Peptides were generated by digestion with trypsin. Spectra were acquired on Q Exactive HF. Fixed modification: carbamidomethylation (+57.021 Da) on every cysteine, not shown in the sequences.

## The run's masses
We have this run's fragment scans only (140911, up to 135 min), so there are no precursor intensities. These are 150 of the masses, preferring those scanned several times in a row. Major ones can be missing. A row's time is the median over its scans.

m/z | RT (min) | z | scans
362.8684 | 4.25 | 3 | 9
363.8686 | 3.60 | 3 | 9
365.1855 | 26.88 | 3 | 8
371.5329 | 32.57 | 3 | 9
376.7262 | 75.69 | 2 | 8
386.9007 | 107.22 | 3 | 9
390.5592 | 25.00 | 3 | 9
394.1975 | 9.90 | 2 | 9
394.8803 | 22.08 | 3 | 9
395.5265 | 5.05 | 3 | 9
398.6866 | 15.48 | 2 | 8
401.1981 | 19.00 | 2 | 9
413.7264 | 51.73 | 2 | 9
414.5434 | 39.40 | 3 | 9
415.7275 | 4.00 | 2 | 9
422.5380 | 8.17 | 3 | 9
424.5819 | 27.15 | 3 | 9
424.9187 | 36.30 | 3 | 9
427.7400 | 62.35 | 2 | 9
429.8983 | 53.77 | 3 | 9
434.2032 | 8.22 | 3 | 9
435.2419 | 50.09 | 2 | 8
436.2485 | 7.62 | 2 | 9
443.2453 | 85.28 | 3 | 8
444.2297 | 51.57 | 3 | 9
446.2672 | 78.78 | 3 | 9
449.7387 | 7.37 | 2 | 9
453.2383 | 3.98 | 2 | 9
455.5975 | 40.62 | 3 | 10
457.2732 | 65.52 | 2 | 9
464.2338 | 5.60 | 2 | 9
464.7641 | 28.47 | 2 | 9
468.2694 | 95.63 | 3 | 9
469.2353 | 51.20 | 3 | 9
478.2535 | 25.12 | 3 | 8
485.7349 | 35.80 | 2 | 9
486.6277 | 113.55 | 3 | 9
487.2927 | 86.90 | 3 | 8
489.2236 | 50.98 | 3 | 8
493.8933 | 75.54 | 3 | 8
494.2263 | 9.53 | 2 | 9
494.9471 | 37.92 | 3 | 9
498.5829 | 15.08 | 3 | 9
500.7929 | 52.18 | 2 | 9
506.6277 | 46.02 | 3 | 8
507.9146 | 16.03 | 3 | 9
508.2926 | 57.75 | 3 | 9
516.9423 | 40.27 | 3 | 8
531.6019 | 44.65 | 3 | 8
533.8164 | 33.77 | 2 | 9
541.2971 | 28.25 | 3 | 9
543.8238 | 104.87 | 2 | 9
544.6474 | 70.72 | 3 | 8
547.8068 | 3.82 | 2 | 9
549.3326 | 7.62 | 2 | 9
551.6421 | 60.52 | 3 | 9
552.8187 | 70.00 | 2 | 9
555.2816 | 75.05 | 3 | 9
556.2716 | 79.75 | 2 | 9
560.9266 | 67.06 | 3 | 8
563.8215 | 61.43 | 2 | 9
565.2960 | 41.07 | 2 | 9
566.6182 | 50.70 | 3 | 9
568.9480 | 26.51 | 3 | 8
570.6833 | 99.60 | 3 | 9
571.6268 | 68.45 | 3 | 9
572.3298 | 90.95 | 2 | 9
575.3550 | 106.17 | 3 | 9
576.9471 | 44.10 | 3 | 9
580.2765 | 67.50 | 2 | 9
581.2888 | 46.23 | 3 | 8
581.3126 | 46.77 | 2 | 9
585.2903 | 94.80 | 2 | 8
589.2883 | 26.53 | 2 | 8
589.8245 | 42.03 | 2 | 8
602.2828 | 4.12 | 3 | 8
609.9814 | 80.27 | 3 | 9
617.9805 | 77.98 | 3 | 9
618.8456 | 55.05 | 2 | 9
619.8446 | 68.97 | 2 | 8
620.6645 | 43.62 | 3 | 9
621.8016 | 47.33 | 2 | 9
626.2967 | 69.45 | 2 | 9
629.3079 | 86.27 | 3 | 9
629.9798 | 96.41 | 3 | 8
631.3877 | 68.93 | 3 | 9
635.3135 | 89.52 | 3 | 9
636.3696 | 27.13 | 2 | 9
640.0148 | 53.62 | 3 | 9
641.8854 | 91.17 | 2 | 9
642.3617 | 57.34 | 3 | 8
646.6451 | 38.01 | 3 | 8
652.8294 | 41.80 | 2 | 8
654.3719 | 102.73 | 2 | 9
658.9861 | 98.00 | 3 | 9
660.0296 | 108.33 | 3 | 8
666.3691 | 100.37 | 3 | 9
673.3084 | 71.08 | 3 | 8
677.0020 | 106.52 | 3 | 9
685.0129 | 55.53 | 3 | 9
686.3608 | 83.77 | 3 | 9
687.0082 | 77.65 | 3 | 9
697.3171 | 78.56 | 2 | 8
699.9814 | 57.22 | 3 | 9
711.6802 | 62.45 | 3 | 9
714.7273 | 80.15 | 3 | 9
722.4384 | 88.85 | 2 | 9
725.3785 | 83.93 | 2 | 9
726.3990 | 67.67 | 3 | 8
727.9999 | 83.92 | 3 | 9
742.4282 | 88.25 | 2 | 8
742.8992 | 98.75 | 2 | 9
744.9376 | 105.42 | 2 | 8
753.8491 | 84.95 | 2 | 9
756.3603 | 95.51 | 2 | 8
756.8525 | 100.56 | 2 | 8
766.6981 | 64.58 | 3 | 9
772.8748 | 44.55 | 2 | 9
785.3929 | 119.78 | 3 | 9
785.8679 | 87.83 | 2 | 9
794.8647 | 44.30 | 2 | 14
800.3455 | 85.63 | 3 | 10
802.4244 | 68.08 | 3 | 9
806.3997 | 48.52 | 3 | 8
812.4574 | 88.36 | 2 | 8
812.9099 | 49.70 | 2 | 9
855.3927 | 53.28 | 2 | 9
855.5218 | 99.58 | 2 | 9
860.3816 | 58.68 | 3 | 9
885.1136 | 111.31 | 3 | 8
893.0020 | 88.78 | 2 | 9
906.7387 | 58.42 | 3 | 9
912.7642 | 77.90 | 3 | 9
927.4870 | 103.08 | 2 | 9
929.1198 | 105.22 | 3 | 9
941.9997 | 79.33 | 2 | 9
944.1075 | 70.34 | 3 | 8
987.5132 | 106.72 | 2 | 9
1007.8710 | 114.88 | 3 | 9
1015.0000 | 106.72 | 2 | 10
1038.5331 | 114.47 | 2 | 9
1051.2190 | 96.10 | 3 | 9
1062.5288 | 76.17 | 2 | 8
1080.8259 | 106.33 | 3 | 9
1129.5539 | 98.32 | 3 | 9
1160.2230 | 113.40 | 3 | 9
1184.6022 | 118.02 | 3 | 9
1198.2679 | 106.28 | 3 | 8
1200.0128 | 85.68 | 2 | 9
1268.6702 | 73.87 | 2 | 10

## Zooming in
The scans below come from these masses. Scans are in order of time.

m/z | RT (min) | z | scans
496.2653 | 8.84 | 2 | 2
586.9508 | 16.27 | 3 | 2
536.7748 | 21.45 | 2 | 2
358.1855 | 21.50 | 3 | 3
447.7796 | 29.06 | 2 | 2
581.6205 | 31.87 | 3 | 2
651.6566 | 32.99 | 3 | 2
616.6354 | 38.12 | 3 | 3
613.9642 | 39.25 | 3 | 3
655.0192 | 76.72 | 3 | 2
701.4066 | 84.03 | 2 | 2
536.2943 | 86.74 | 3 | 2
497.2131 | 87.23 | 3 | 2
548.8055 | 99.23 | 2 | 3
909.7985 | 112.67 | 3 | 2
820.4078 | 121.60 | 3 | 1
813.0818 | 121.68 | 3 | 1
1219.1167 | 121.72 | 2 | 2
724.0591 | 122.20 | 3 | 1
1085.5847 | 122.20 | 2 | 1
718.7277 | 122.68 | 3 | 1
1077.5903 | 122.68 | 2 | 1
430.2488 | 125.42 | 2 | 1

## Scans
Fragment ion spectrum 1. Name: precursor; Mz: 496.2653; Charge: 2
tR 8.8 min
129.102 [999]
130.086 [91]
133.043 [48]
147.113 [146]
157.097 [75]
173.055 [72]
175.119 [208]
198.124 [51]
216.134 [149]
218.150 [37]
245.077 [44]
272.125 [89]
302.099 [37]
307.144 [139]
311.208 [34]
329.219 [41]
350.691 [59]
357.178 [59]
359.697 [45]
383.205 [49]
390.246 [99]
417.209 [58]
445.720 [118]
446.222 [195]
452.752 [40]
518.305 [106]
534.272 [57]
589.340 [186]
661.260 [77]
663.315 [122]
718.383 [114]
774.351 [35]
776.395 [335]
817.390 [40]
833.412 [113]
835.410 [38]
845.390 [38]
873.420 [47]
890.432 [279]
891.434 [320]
Candidates, best first:
1) SKLENLCK	95%
Marked peaks:
147.113: y1
307.144: y2
534.272: y4
663.315: y5
776.395: y6
452.752: y7^2
216.134: b2
329.219: b3
129.102: y1-H2O
130.086: y1-NH3
198.124: b2-H2O
311.208: b3-H2O
357.178: internal LEN
133.043: immonium C(cam)

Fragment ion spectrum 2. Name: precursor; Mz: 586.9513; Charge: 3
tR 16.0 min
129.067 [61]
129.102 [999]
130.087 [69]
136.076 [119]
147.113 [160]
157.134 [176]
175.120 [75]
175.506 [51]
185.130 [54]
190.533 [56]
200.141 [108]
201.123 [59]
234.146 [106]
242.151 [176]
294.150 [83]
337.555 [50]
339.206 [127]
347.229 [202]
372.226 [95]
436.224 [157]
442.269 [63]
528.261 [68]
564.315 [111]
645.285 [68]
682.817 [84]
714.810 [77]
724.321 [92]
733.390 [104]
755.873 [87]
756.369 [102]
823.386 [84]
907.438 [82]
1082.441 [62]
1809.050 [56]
Candidates, best first:
1) LAKECSYDDIKAAM[+15.9949]K	99%
Marked peaks:
147.113: y1
294.150: y2
436.224: y4
564.315: y5
339.206: y6^2
823.386: y14^2
185.130: b2
442.269: b4
1082.441: b9
129.102: y1-H2O
130.087: y1-NH3
372.226: y4-CH4SO
714.810: y12-H2O^2
157.134: a2
136.076: immonium Y

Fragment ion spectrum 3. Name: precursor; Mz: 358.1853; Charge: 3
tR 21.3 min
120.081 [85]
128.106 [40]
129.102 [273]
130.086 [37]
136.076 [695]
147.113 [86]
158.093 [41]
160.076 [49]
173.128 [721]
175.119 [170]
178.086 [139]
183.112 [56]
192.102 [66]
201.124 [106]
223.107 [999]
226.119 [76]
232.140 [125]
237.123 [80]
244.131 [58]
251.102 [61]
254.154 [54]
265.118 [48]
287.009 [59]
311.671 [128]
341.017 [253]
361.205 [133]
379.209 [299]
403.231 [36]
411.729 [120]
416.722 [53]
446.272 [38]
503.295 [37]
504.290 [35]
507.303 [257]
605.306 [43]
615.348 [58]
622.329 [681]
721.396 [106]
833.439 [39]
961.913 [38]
Candidates, best first:
1) SYTVDKFGR	99%
Marked peaks:
175.119: y1
232.140: y2
379.209: y3
507.303: y4
254.154: y4^2
622.329: y5
311.671: y5^2
721.396: y6
361.205: y6^2
411.729: y7^2
251.102: b2
158.093: y1-NH3
605.306: y5-NH3
223.107: a2
173.128: internal TV-CO
183.112: internal TV-H2O
201.124: internal TV
237.123: internal YT-CO
244.131: internal DK
265.118: internal YT
120.081: immonium F
136.076: immonium Y

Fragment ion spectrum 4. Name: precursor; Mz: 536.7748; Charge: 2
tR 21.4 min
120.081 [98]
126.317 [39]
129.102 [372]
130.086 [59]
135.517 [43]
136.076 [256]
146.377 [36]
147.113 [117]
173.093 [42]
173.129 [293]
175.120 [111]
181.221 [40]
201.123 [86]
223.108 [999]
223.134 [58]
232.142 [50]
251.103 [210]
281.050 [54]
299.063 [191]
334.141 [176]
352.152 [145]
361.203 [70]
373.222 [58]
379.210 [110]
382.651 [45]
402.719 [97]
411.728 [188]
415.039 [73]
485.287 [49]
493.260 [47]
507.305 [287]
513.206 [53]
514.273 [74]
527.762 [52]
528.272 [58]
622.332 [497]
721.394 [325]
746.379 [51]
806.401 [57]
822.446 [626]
The same neutral mass as scan 3, at another charge and at about the same time. Recurring here: scan 3's y1, y2, y3, y4, y5, y6, y6^2 and y7^2.
Candidates, best first:
1) SYTVDKFGR	99%
Marked peaks:
175.120: y1
232.142: y2
379.210: y3
507.305: y4
622.332: y5
721.394: y6
361.203: y6^2
822.446: y7
411.728: y7^2
493.260: y8^2
251.103: b2
352.152: b3
402.719: y7-H2O^2
334.141: b3-H2O
223.108: a2
173.129: internal TV-CO
201.123: internal TV
120.081: immonium F
136.076: immonium Y

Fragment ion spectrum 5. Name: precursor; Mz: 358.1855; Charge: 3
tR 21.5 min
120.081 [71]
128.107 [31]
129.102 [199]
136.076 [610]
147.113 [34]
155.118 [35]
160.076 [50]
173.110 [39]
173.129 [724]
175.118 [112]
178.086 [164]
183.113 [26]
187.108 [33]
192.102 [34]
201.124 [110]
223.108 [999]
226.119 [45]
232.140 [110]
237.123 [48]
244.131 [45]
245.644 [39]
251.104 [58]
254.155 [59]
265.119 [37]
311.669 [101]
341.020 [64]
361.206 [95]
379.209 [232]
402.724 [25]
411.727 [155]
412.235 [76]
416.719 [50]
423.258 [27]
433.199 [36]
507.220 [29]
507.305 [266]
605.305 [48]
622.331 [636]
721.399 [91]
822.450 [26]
The same neutral mass as scan 4, at another charge and at about the same time. Shared peaks include scan 4's y2, y3, y4, y5, y6, y6^2, y7 and y7^2.
Candidates, best first:
1) SYTVDKFGR	99%
Marked peaks:
175.118: y1
232.140: y2
379.209: y3
507.305: y4
254.155: y4^2
622.331: y5
311.669: y5^2
721.399: y6
361.206: y6^2
822.450: y7
411.727: y7^2
251.104: b2
245.644: y4-NH3^2
605.305: y5-NH3
402.724: y7-H2O^2
223.108: a2
173.129: internal TV-CO
183.113: internal TV-H2O
201.124: internal TV
237.123: internal YT-CO
244.131: internal DK
265.119: internal YT
120.081: immonium F
136.076: immonium Y

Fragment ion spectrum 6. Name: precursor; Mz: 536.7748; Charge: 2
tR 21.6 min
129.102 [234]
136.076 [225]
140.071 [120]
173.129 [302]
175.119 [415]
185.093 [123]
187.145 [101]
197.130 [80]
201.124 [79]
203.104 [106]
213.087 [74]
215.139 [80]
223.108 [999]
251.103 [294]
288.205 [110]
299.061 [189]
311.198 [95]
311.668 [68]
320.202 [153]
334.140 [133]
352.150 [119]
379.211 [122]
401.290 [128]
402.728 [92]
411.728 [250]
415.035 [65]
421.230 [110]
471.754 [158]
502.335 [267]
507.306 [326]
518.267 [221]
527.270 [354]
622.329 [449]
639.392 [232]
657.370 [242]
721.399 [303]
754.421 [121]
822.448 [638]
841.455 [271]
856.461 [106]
The same precursor as scan 4 and at about the same time. Recurring here: that scan's b3, y1, y3, y4, y5, y6, y7 and y7^2.
Candidates, best first:
1) SYTVDKFGR	99%
Marked peaks:
175.119: y1
379.211: y3
507.306: y4
622.329: y5
311.668: y5^2
721.399: y6
822.448: y7
411.728: y7^2
251.103: b2
352.150: b3
334.140: b3-H2O
223.108: a2
173.129: internal TV-CO
201.124: internal TV
136.076: immonium Y

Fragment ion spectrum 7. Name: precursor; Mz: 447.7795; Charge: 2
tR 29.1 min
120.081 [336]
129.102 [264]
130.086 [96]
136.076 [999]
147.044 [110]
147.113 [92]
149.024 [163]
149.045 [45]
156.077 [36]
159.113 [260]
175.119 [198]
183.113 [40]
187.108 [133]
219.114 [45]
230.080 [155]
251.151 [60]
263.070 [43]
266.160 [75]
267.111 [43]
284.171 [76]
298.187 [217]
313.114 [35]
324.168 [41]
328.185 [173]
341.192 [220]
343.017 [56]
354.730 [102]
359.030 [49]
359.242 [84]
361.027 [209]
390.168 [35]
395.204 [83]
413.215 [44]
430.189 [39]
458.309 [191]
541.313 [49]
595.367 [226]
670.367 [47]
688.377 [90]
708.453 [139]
Candidates, best first:
1) SVLHVALR	85%
Marked peaks:
175.119: y1
359.242: y3
458.309: y4
595.367: y5
298.187: y5^2
708.453: y6
354.730: y6^2
187.108: b2
159.113: a2

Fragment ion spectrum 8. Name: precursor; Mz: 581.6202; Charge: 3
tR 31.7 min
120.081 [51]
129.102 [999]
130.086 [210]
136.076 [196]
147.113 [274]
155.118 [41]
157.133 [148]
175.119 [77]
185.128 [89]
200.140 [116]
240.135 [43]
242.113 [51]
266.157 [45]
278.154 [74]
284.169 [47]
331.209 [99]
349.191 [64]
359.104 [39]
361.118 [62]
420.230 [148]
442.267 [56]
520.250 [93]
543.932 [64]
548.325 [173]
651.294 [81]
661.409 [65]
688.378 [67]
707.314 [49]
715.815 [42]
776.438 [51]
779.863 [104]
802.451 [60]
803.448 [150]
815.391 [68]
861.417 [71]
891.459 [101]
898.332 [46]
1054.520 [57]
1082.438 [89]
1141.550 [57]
Compared with scan 2, the neutral mass is about 15.99 Da lighter. Shared peaks include that scan's b2, b4, b9 and y1. Shifted by that mass, divided by the ion's charge: scan 2's y2 to 278.154, y4 to 420.230, y5 to 548.325, y6^2 to 331.209, y14^2 to 815.391.
Candidates, best first:
1) LAKECSYDDIKAAMK	99%
Marked peaks:
147.113: y1
278.154: y2
349.191: y3
420.230: y4
548.325: y5
661.409: y6
331.209: y6^2
776.438: y7
891.459: y8
1054.520: y9
1141.550: y10
651.294: y11^2
715.815: y12^2
779.863: y13^2
520.250: y13^3
815.391: y14^2
185.128: b2
442.267: b4
1082.438: b9
129.102: y1-H2O
130.086: y1-NH3
707.314: y12-NH3^2
157.133: a2
200.140: internal AK
136.076: immonium Y

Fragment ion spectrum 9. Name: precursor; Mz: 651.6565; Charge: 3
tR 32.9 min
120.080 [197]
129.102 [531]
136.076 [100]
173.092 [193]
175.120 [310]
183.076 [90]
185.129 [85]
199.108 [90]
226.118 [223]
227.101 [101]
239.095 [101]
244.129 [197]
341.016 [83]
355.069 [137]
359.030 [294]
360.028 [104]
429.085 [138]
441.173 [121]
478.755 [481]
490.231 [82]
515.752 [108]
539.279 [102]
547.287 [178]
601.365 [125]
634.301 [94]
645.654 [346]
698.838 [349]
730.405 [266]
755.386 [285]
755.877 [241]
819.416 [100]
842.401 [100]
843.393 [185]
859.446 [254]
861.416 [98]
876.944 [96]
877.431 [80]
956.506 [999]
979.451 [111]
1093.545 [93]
Candidates, best first:
1) EADKISSEHPEEAELIR	99%
Marked peaks:
175.120: y1
601.365: y5
730.405: y6
859.446: y7
956.506: y8
478.755: y8^2
1093.545: y9
547.287: y9^2
698.838: y12^2
755.386: y13^2
819.416: y14^2
876.944: y15^2
183.076: b2-H2O
539.279: b5-H2O
842.401: b8-H2O
979.451: b9-H2O
490.231: b9-H2O^2
173.092: a2
645.654: parent-H2O^3
199.108: internal PE-CO
227.101: internal PE
244.129: internal DK
441.173: internal SSEH

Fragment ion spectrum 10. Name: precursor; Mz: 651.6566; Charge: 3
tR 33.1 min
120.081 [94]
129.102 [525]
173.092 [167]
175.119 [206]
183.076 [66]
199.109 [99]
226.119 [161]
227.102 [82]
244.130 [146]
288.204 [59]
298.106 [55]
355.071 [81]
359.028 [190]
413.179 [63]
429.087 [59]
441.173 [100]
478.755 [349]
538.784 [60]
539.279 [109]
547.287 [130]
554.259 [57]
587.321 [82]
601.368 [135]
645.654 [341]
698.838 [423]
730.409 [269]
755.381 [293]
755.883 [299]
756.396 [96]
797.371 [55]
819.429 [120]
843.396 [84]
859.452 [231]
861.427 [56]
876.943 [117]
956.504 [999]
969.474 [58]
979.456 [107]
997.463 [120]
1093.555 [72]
The same precursor as scan 9 and at about the same time. Recurring here: scan 9's y8, y8^2, y9, y9^2, y12^2, y13^2, y14^2 and y15^2.
Candidates, best first:
1) EADKISSEHPEEAELIR	99%
Marked peaks:
175.119: y1
288.204: y2
601.368: y5
730.409: y6
859.452: y7
956.504: y8
478.755: y8^2
1093.555: y9
547.287: y9^2
698.838: y12^2
755.381: y13^2
819.429: y14^2
876.943: y15^2
997.463: b9
183.076: b2-H2O
298.106: b3-H2O
539.279: b5-H2O
979.456: b9-H2O
173.092: a2
645.654: parent-H2O^3
199.109: internal PE-CO
227.102: internal PE
244.130: internal DK
441.173: internal SSEH
755.883: y13^2 isotope

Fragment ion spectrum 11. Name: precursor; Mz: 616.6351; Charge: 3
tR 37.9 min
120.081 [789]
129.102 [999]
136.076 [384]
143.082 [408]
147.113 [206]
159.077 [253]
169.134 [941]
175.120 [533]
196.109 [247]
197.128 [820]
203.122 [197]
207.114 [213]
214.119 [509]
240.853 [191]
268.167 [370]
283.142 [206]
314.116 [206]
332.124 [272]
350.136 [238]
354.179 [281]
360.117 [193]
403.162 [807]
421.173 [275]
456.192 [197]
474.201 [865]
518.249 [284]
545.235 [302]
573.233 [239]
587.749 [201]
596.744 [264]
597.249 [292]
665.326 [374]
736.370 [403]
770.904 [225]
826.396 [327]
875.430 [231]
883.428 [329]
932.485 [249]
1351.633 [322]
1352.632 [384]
Candidates, best first:
1) VPDGKPENQFAFNGEAK	90%
Marked peaks:
147.113: y1
518.249: y5
665.326: y6
736.370: y7
883.428: y8
1351.633: y12
826.396: y15^2
197.128: b2
129.102: y1-H2O
169.134: a2
120.081: immonium F
1352.632: y12 isotope

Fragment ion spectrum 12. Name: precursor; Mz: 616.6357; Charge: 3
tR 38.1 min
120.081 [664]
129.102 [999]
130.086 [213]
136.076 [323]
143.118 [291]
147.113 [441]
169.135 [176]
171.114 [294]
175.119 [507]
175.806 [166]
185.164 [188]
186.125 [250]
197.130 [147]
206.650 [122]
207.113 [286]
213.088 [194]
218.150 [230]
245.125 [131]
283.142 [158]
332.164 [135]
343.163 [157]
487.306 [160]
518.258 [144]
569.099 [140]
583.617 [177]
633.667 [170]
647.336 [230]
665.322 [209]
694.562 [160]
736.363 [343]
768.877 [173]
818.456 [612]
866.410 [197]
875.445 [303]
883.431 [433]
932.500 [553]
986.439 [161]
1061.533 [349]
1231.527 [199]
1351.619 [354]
The same precursor as scan 11 and at about the same time. Recurring here: scan 11's b2, y1, y5, y6, y7, y8 and y12.
Candidates, best first:
1) VPDGKPENQFAFNGEAK	99%
Marked peaks:
147.113: y1
218.150: y2
518.258: y5
665.322: y6
736.363: y7
883.431: y8
1351.619: y12
768.877: y14^2
583.617: y16^3
197.130: b2
129.102: y1-H2O
130.086: y1-NH3
866.410: y8-NH3
169.135: a2
120.081: immonium F

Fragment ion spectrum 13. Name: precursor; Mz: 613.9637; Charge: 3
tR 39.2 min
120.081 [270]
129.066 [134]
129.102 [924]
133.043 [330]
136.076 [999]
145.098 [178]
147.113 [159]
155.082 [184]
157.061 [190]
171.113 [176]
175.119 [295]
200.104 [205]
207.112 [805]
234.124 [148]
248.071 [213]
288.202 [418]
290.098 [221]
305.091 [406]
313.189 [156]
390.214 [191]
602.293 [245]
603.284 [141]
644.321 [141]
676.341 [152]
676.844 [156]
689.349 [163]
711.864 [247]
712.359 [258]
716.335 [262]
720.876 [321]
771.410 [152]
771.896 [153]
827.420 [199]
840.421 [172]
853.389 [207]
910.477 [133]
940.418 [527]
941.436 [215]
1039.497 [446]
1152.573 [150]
Candidates, best first:
1) CSGIAAQIVSHNPDTNR	99%
Marked peaks:
175.119: y1
390.214: y3
602.293: y5
716.335: y6
853.389: y7
940.418: y8
1039.497: y9
1152.573: y10
676.341: y12^2
711.864: y13^2
840.421: y16^2
248.071: b2
305.091: b3
133.043: a1
313.189: internal AQI
676.844: y12^2 isotope
712.359: y13^2 isotope

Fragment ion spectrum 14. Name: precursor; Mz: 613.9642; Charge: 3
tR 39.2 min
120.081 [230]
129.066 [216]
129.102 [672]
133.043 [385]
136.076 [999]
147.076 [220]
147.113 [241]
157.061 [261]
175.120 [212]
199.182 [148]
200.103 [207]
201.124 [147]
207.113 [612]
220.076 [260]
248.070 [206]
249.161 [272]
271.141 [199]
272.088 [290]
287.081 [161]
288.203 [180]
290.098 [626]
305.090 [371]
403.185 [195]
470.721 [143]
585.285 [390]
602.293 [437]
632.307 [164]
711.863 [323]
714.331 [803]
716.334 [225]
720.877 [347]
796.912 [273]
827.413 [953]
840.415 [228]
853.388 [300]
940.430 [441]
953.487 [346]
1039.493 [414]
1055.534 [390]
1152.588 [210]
The same precursor as scan 13 and at about the same time. Shared peaks include scan 13's y5, y6, y7, y8, y9, y10, y13^2 and y16^2.
Candidates, best first:
1) CSGIAAQIVSHNPDTNR	99%
Marked peaks:
175.120: y1
602.293: y5
716.334: y6
853.388: y7
940.430: y8
470.721: y8^2
1039.493: y9
1152.588: y10
711.863: y13^2
796.912: y15^2
840.415: y16^2
248.070: b2
305.090: b3
632.307: y11-NH3^2
287.081: b3-H2O
133.043: a1
220.076: a2
271.141: internal AAQ

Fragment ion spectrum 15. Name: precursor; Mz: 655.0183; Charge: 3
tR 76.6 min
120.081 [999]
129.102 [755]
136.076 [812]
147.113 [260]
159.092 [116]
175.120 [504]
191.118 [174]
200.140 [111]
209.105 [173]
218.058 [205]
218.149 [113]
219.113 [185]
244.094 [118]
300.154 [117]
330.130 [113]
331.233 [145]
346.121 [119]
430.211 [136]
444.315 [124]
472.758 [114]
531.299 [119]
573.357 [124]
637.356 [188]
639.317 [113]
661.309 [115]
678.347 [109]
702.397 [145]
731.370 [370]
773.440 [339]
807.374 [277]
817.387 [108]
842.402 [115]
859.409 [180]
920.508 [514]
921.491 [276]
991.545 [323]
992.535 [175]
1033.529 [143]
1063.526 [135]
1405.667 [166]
Candidates, best first:
1) EKEKNETIAFAEEILAK	99%
Marked peaks:
147.113: y1
218.149: y2
331.233: y3
444.315: y4
573.357: y5
702.397: y6
773.440: y7
920.508: y8
991.545: y9
859.409: b7
430.211: b7^2
129.102: y1-H2O
200.140: y2-H2O
842.402: b7-NH3
330.130: internal AEE
120.081: immonium F

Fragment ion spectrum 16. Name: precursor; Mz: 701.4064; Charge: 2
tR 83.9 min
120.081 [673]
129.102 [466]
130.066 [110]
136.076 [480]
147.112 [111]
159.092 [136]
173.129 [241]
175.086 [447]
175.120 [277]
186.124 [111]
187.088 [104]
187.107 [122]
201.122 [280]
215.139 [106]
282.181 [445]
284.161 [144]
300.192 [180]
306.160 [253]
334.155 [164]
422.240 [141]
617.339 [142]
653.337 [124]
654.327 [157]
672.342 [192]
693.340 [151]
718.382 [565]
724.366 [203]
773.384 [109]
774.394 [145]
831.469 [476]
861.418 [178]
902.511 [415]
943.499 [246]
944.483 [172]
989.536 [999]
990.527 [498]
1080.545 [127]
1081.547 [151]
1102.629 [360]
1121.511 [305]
Candidates, best first:
1) LSVLSAITSVQQR	99%
Marked peaks:
175.120: y1
617.339: y5
718.382: y6
831.469: y7
902.511: y8
989.536: y9
1102.629: y10
201.122: b2
300.192: b3
282.181: b3-H2O
173.129: a2
187.107: internal SV
215.139: internal IT

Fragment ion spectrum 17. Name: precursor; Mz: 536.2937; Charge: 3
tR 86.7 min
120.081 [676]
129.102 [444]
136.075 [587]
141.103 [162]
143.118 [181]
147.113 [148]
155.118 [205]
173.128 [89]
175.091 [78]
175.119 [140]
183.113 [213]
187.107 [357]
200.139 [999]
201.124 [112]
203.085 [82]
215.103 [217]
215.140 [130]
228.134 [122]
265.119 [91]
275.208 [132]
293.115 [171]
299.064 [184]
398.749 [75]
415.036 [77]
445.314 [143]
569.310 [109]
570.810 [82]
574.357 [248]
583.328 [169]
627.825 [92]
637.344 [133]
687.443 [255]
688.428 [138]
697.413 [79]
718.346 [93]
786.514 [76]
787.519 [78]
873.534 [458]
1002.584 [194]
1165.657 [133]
Candidates, best first:
1) NIDVYESVLEGLKK	99%
Marked peaks:
147.113: y1
275.208: y2
445.314: y4
574.357: y5
687.443: y6
786.514: y7
873.534: y8
1002.584: y9
1165.657: y10
583.328: y10^2
228.134: b2
129.102: y1-H2O
200.139: a2
187.107: internal SV
215.103: internal DV
265.119: internal YE-CO
293.115: internal YE
136.075: immonium Y

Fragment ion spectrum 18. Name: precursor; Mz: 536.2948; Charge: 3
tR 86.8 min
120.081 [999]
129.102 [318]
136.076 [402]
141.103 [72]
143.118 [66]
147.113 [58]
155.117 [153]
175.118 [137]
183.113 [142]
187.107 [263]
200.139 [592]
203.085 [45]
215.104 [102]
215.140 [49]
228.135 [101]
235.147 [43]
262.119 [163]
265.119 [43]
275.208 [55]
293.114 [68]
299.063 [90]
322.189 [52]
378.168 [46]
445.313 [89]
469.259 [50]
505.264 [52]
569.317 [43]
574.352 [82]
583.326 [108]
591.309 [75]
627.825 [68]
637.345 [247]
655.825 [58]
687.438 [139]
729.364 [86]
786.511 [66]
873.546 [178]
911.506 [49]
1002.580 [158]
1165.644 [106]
The same precursor as scan 17 and at about the same time. Shared peaks include scan 17's y4, y5, y6, y7, y8, y9, y10 and y10^2.
Candidates, best first:
1) NIDVYESVLEGLKK	99%
Marked peaks:
147.113: y1
275.208: y2
445.313: y4
574.352: y5
687.438: y6
786.511: y7
873.546: y8
1002.580: y9
1165.644: y10
583.326: y10^2
228.135: b2
129.102: y1-H2O
200.139: a2
378.168: internal DVY
136.076: immonium Y

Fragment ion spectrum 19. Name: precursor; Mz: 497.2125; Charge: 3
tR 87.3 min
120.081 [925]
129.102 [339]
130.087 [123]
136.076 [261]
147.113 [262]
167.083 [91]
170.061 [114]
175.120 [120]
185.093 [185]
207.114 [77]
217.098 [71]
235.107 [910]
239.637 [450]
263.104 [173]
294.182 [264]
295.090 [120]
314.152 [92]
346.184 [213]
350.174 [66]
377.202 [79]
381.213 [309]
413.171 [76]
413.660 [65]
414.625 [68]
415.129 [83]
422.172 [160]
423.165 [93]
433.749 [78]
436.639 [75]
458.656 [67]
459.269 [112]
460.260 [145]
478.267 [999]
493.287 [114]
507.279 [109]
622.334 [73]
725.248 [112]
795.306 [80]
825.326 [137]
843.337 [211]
Candidates, best first: unassigned

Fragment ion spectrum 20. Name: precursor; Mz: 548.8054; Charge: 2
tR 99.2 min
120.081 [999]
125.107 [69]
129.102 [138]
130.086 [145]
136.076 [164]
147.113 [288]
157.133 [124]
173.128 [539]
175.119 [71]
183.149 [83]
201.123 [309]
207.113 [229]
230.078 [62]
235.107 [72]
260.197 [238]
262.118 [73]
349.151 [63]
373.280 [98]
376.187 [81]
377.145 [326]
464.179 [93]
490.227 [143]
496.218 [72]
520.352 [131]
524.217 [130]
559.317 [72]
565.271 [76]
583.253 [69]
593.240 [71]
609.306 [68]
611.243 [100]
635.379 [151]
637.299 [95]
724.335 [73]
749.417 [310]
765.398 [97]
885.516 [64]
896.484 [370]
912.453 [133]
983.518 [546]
Candidates, best first:
1) LSFNDFIIK	99%
Marked peaks:
147.113: y1
260.197: y2
373.280: y3
520.352: y4
635.379: y5
749.417: y6
896.484: y7
983.518: y8
201.123: b2
724.335: b6
129.102: y1-H2O
130.086: y1-NH3
173.128: a2
207.113: internal SF-CO
230.078: internal ND
235.107: internal SF
262.118: internal FN
349.151: internal SFN
376.187: internal DFI
377.145: internal FND
464.179: internal SFND
490.227: internal NDFI
524.217: internal FNDF
120.081: immonium F

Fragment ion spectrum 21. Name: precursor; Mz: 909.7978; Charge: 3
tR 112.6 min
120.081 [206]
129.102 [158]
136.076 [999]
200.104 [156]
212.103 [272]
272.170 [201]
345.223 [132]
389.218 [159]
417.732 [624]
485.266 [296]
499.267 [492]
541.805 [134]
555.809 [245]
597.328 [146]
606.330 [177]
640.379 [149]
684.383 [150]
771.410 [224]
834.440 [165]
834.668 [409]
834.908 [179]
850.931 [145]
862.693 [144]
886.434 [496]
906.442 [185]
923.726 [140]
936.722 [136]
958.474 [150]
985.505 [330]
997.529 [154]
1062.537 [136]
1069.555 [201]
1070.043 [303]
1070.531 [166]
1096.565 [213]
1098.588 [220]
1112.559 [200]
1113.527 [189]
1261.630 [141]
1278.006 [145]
Candidates, best first:
1) AQEIALENNLPCIYLVDSGGANLPR	90%
Marked peaks:
272.170: y2
684.383: y7
771.410: y8
886.434: y9
985.505: y10
1098.588: y11
1261.630: y12
200.104: b2
1096.565: b10
136.076: immonium Y

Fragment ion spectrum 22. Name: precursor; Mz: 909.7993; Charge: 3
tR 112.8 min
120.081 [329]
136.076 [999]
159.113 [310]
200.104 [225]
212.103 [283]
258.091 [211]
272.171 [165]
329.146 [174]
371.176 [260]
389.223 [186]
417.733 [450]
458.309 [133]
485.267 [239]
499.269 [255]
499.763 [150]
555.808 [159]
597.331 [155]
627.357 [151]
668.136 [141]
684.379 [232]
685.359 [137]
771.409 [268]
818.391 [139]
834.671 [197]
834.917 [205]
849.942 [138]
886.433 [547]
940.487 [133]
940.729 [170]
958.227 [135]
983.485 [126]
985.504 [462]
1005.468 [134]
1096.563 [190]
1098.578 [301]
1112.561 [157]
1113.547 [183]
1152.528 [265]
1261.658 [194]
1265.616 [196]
Same precursor as scan 21 and at about the same time. Shared peaks include that scan's b2, b10, y2, y7, y8, y9, y10 and y11.
Candidates, best first:
1) AQEIALENNLPCIYLVDSGGANLPR	99%
Marked peaks:
272.171: y2
627.357: y6
684.379: y7
771.409: y8
886.433: y9
985.504: y10
1098.578: y11
1261.658: y12
200.104: b2
329.146: b3
983.485: b9
1096.563: b10
258.091: internal PC
371.176: internal LPC
136.076: immonium Y

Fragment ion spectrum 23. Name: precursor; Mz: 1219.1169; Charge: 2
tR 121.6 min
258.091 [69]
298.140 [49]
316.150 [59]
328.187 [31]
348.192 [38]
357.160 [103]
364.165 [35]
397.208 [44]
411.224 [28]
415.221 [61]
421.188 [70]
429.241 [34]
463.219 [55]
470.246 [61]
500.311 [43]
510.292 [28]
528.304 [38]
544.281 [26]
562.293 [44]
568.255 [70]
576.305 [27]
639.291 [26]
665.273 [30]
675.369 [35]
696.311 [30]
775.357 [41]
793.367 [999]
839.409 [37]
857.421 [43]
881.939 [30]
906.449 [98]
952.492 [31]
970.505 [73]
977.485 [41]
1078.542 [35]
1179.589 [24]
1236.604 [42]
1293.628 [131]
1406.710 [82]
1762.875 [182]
Candidates, best first:
1) VLDSLFPCVLGGTTAIPGAFGCGK	99%
Marked peaks:
364.165: y3
421.188: y4
568.255: y5
639.291: y6
696.311: y7
793.367: y8
906.449: y9
977.485: y10
1078.542: y11
1179.589: y12
1236.604: y13
1293.628: y14
1406.710: y15
1762.875: y18
881.939: y18^2
328.187: b3
415.221: b4
528.304: b5
675.369: b6
397.208: b4-H2O
510.292: b5-H2O
500.311: a5
258.091: internal PC
298.140: internal LDS-H2O
316.150: internal LDS
348.192: internal SLF
357.160: internal PCV
463.219: internal DSLF
470.246: internal PCVL

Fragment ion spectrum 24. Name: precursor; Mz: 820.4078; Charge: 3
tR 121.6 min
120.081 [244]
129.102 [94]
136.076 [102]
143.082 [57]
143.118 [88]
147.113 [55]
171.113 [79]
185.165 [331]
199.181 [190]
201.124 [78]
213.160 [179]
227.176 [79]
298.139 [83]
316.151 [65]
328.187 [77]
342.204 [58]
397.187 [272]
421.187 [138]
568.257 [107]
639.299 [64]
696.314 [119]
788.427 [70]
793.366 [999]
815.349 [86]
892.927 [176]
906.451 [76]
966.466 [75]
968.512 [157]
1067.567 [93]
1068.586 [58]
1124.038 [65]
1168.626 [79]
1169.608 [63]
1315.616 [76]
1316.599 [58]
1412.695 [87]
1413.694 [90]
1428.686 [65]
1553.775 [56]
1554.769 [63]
Candidates, best first: no peptide assigned

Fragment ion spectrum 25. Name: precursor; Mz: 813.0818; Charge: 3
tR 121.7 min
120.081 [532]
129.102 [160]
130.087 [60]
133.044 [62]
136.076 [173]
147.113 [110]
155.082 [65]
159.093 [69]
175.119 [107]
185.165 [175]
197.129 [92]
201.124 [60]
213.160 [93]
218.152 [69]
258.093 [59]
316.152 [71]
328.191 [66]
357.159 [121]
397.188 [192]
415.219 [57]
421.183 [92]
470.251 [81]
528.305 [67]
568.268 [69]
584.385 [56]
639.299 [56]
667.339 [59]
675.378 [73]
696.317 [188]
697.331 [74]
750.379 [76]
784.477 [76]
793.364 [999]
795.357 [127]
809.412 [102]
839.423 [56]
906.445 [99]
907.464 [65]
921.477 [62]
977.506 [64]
Same neutral mass as scan 23, at another charge and at about the same time. Recurring here: scan 23's b5, b6, y4, y6, y7, y8, y9 and y10.
Candidates, best first:
1) VLDSLFPCVLGGTTAIPGAFGCGK	99%
Marked peaks:
147.113: y1
421.183: y4
639.299: y6
696.317: y7
793.364: y8
397.188: y8^2
906.445: y9
977.506: y10
213.160: b2
328.191: b3
415.219: b4
528.305: b5
675.378: b6
129.102: y1-H2O
130.087: y1-NH3
185.165: a2
155.082: internal PG
201.124: internal SL
258.093: internal PC
316.152: internal LDS
357.159: internal PCV
120.081: immonium F
133.044: immonium C(cam)

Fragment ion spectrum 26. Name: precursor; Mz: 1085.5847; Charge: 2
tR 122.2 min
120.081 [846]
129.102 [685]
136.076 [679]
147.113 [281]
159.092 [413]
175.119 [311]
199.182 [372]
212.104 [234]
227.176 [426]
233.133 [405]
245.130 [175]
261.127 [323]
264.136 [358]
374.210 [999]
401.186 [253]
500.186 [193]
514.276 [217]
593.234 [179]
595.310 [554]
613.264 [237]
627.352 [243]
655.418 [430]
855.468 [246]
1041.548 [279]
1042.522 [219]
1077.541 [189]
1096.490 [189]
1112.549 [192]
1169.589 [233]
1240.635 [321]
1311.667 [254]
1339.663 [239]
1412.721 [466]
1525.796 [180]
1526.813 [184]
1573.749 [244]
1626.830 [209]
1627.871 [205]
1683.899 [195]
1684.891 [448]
Candidates, best first:
1) IIM[+15.9949]IGTLTAAQWFIYDAVK	99%
Marked peaks:
147.113: y1
595.310: y5
855.468: y7
1041.548: y8
1169.589: y9
1240.635: y10
1311.667: y11
1412.721: y12
1525.796: y13
1626.830: y14
1683.899: y15
227.176: b2
374.210: b3
129.102: y1-H2O
627.352: b6-H2O
199.182: a2
233.133: internal IM[+15.9949]-CO
261.127: internal IM[+15.9949]
120.081: immonium F
136.076: immonium Y
159.092: immonium W

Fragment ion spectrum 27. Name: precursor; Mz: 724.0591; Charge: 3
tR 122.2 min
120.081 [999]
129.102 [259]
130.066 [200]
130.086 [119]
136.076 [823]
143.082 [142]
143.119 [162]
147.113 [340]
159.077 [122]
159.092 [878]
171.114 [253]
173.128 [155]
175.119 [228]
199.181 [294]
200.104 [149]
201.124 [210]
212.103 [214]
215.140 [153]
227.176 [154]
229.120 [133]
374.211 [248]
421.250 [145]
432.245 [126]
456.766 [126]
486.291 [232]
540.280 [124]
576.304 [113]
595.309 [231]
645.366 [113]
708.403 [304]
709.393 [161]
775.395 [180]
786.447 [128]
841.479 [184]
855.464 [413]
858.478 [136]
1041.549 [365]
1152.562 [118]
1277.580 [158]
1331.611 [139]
The same neutral mass as scan 26, at another charge and at about the same time. The peaks in common include scan 26's b2, b3, y1, y5, y7 and y8.
Candidates, best first:
1) IIM[+15.9949]IGTLTAAQWFIYDAVK	99%
Marked peaks:
147.113: y1
432.245: y4
595.309: y5
708.403: y6
855.464: y7
1041.549: y8
227.176: b2
374.211: b3
645.366: b6
129.102: y1-H2O
130.086: y1-NH3
1152.562: y9-NH3
576.304: y9-H2O^2
841.479: b8-H2O
199.181: a2
143.082: internal AA
143.119: internal IG-CO
159.077: internal GT
171.114: internal IG
200.104: internal AQ
215.140: internal TL
120.081: immonium F
136.076: immonium Y
159.092: immonium W

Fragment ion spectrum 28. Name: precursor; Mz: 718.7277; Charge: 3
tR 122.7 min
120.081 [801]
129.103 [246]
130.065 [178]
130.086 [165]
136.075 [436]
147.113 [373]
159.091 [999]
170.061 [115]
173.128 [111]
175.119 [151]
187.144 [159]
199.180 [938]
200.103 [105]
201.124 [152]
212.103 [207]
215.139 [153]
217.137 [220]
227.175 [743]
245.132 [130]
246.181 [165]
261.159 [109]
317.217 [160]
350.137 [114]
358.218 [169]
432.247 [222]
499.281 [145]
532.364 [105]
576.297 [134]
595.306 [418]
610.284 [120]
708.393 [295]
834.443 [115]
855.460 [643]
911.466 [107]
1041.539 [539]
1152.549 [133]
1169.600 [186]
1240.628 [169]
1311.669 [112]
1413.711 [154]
Compared with scan 26, this peptide measures about 15.99 Da lighter. Recurring here: scan 26's b2, y1, y5, y7, y8, y9, y10 and y11. Moved by the same mass: that scan's b3 to 358.218.
Candidates, best first:
1) IIMIGTLTAAQWFIYDAVK	99%
Marked peaks:
147.113: y1
246.181: y2
317.217: y3
432.247: y4
595.306: y5
708.393: y6
855.460: y7
1041.539: y8
1169.600: y9
1240.628: y10
1311.669: y11
227.175: b2
358.218: b3
129.103: y1-H2O
130.086: y1-NH3
576.297: y9-H2O^2
199.180: a2
187.144: internal TL-CO
200.103: internal AQ
215.139: internal TL
217.137: internal IM-CO
245.132: internal IM
261.159: internal FI
350.137: internal YDA
120.081: immonium F
136.075: immonium Y
159.091: immonium W

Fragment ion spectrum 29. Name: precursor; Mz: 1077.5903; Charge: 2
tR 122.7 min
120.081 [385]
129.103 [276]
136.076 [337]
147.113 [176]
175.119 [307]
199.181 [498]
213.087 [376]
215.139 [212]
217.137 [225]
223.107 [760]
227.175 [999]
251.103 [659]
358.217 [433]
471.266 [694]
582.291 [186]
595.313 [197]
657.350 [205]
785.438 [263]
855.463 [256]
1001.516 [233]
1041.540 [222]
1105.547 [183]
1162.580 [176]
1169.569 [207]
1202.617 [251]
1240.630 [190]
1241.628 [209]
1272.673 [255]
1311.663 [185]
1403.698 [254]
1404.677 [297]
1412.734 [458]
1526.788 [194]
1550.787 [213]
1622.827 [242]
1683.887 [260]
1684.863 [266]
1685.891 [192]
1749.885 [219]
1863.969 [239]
The same neutral mass as scan 28, in a different charge state and at about the same time. The peaks in common include that scan's b2, b3, y1, y5, y7, y8, y10 and y11.
Candidates, best first:
1) IIMIGTLTAAQWFIYDAVK	99%
Marked peaks:
147.113: y1
595.313: y5
855.463: y7
1041.540: y8
1240.630: y10
1311.663: y11
1412.734: y12
1683.887: y15
227.175: b2
358.217: b3
129.103: y1-H2O
199.181: a2
120.081: immonium F
136.076: immonium Y
1241.628: y10 isotope

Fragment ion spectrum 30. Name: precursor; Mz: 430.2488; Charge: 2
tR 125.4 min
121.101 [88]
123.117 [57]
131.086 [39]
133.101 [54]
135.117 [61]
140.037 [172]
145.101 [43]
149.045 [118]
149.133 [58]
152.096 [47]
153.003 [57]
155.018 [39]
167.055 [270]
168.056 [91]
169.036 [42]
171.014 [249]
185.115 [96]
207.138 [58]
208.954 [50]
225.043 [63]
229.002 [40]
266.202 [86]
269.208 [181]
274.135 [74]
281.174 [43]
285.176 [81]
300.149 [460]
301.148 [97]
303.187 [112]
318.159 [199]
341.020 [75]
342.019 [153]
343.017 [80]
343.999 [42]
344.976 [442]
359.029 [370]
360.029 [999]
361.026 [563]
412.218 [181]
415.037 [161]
Candidates, best first: unknown

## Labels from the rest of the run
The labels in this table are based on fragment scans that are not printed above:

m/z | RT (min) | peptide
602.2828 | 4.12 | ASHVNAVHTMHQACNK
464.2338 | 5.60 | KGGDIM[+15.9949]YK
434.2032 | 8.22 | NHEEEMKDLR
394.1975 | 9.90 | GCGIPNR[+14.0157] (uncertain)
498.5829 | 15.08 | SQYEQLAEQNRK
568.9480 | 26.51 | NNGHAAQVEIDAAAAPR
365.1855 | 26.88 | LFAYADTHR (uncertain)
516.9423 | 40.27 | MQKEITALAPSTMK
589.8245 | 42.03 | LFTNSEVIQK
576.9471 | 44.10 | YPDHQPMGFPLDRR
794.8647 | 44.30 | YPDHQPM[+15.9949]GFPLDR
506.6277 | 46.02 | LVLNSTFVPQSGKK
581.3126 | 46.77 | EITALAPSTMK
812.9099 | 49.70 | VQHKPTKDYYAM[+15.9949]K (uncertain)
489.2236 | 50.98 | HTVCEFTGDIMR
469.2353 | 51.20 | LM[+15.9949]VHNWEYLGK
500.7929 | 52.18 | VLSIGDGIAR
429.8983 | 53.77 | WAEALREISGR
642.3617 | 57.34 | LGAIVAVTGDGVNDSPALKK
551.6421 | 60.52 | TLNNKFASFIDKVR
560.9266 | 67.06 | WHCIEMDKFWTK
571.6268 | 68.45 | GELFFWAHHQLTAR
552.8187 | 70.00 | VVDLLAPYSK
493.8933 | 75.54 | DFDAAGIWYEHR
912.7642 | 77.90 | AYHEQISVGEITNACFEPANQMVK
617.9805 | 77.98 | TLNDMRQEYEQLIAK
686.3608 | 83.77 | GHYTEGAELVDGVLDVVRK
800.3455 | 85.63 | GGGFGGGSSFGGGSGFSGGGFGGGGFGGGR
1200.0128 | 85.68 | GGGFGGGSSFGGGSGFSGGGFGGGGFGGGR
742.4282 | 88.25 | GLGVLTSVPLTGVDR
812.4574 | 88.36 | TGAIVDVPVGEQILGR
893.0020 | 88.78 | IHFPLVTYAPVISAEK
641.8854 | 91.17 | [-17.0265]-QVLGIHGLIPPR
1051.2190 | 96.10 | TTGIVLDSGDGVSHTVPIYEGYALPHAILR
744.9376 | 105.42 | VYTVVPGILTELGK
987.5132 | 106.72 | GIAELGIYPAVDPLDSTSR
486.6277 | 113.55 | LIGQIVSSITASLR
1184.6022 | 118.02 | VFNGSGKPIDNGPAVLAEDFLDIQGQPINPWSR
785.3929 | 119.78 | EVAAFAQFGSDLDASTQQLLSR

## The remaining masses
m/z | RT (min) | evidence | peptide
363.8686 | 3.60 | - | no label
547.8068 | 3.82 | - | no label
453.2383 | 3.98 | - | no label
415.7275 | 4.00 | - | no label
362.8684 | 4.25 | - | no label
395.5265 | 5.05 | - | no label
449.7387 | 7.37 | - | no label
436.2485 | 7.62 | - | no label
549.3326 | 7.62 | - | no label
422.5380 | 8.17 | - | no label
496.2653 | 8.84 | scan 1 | SKLENLCK
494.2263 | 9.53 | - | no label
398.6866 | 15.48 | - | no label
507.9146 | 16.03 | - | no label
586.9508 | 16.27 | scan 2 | LAKECSYDDIKAAM[+15.9949]K
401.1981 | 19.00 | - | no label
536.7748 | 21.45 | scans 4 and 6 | SYTVDKFGR
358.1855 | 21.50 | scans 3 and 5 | SYTVDKFGR
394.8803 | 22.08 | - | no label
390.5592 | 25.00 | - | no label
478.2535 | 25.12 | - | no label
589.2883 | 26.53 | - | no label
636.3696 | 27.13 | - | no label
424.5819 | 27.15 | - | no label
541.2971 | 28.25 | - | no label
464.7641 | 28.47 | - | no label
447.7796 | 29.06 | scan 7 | SVLHVALR
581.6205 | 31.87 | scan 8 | LAKECSYDDIKAAMK
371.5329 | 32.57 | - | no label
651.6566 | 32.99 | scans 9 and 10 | EADKISSEHPEEAELIR
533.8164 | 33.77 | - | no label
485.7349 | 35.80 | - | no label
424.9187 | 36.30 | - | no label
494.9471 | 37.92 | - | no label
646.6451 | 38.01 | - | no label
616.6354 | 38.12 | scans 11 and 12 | VPDGKPENQFAFNGEAK
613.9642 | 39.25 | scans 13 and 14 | CSGIAAQIVSHNPDTNR
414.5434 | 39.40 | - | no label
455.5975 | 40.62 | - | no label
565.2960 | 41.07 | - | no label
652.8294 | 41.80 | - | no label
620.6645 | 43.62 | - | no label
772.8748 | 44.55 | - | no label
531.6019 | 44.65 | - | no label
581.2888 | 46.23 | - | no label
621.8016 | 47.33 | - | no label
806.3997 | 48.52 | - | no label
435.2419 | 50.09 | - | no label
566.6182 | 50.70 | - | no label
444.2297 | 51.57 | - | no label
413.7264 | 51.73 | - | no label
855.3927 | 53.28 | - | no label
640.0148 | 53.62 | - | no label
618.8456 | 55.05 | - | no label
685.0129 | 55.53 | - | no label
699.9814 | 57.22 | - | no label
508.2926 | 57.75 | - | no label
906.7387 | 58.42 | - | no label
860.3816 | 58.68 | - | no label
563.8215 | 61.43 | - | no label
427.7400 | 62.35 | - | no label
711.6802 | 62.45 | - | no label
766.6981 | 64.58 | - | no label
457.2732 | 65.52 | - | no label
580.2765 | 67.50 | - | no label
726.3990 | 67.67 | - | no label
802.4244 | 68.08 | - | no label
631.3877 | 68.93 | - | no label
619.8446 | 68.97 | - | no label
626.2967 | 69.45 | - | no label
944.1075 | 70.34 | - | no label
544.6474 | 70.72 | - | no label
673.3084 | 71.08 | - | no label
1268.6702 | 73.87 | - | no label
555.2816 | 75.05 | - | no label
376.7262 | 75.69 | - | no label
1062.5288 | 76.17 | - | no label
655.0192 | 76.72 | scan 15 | EKEKNETIAFAEEILAK
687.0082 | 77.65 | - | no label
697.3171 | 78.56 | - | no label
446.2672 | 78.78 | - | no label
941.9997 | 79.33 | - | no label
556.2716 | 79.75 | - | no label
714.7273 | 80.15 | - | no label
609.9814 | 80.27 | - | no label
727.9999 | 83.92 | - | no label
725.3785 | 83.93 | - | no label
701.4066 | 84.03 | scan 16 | LSVLSAITSVQQR
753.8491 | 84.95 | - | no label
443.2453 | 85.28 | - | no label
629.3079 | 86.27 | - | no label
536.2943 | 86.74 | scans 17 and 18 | NIDVYESVLEGLKK
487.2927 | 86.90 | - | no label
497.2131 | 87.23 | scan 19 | no label
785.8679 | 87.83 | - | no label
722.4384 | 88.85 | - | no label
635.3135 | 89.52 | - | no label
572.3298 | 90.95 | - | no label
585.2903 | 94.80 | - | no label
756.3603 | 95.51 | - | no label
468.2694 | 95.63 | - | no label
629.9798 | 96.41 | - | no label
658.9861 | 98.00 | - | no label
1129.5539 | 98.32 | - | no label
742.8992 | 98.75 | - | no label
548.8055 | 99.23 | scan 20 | LSFNDFIIK
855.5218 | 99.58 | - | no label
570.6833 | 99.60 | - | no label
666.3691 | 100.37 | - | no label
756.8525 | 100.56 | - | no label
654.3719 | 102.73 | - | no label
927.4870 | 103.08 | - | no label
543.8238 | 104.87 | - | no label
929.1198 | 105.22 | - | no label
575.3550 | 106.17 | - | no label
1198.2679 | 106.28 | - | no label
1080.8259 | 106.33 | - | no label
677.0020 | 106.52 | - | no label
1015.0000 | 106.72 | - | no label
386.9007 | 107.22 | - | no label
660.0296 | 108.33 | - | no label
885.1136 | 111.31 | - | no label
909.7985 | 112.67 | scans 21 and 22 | AQEIALENNLPCIYLVDSGGANLPR
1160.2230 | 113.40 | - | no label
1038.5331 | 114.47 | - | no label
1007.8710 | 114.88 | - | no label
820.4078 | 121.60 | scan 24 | no label
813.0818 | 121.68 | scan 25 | VLDSLFPCVLGGTTAIPGAFGCGK
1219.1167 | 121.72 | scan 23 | VLDSLFPCVLGGTTAIPGAFGCGK
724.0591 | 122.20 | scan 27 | IIM[+15.9949]IGTLTAAQWFIYDAVK
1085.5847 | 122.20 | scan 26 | IIM[+15.9949]IGTLTAAQWFIYDAVK
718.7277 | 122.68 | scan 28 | IIMIGTLTAAQWFIYDAVK
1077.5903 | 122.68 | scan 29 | IIMIGTLTAAQWFIYDAVK
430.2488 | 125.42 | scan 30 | no label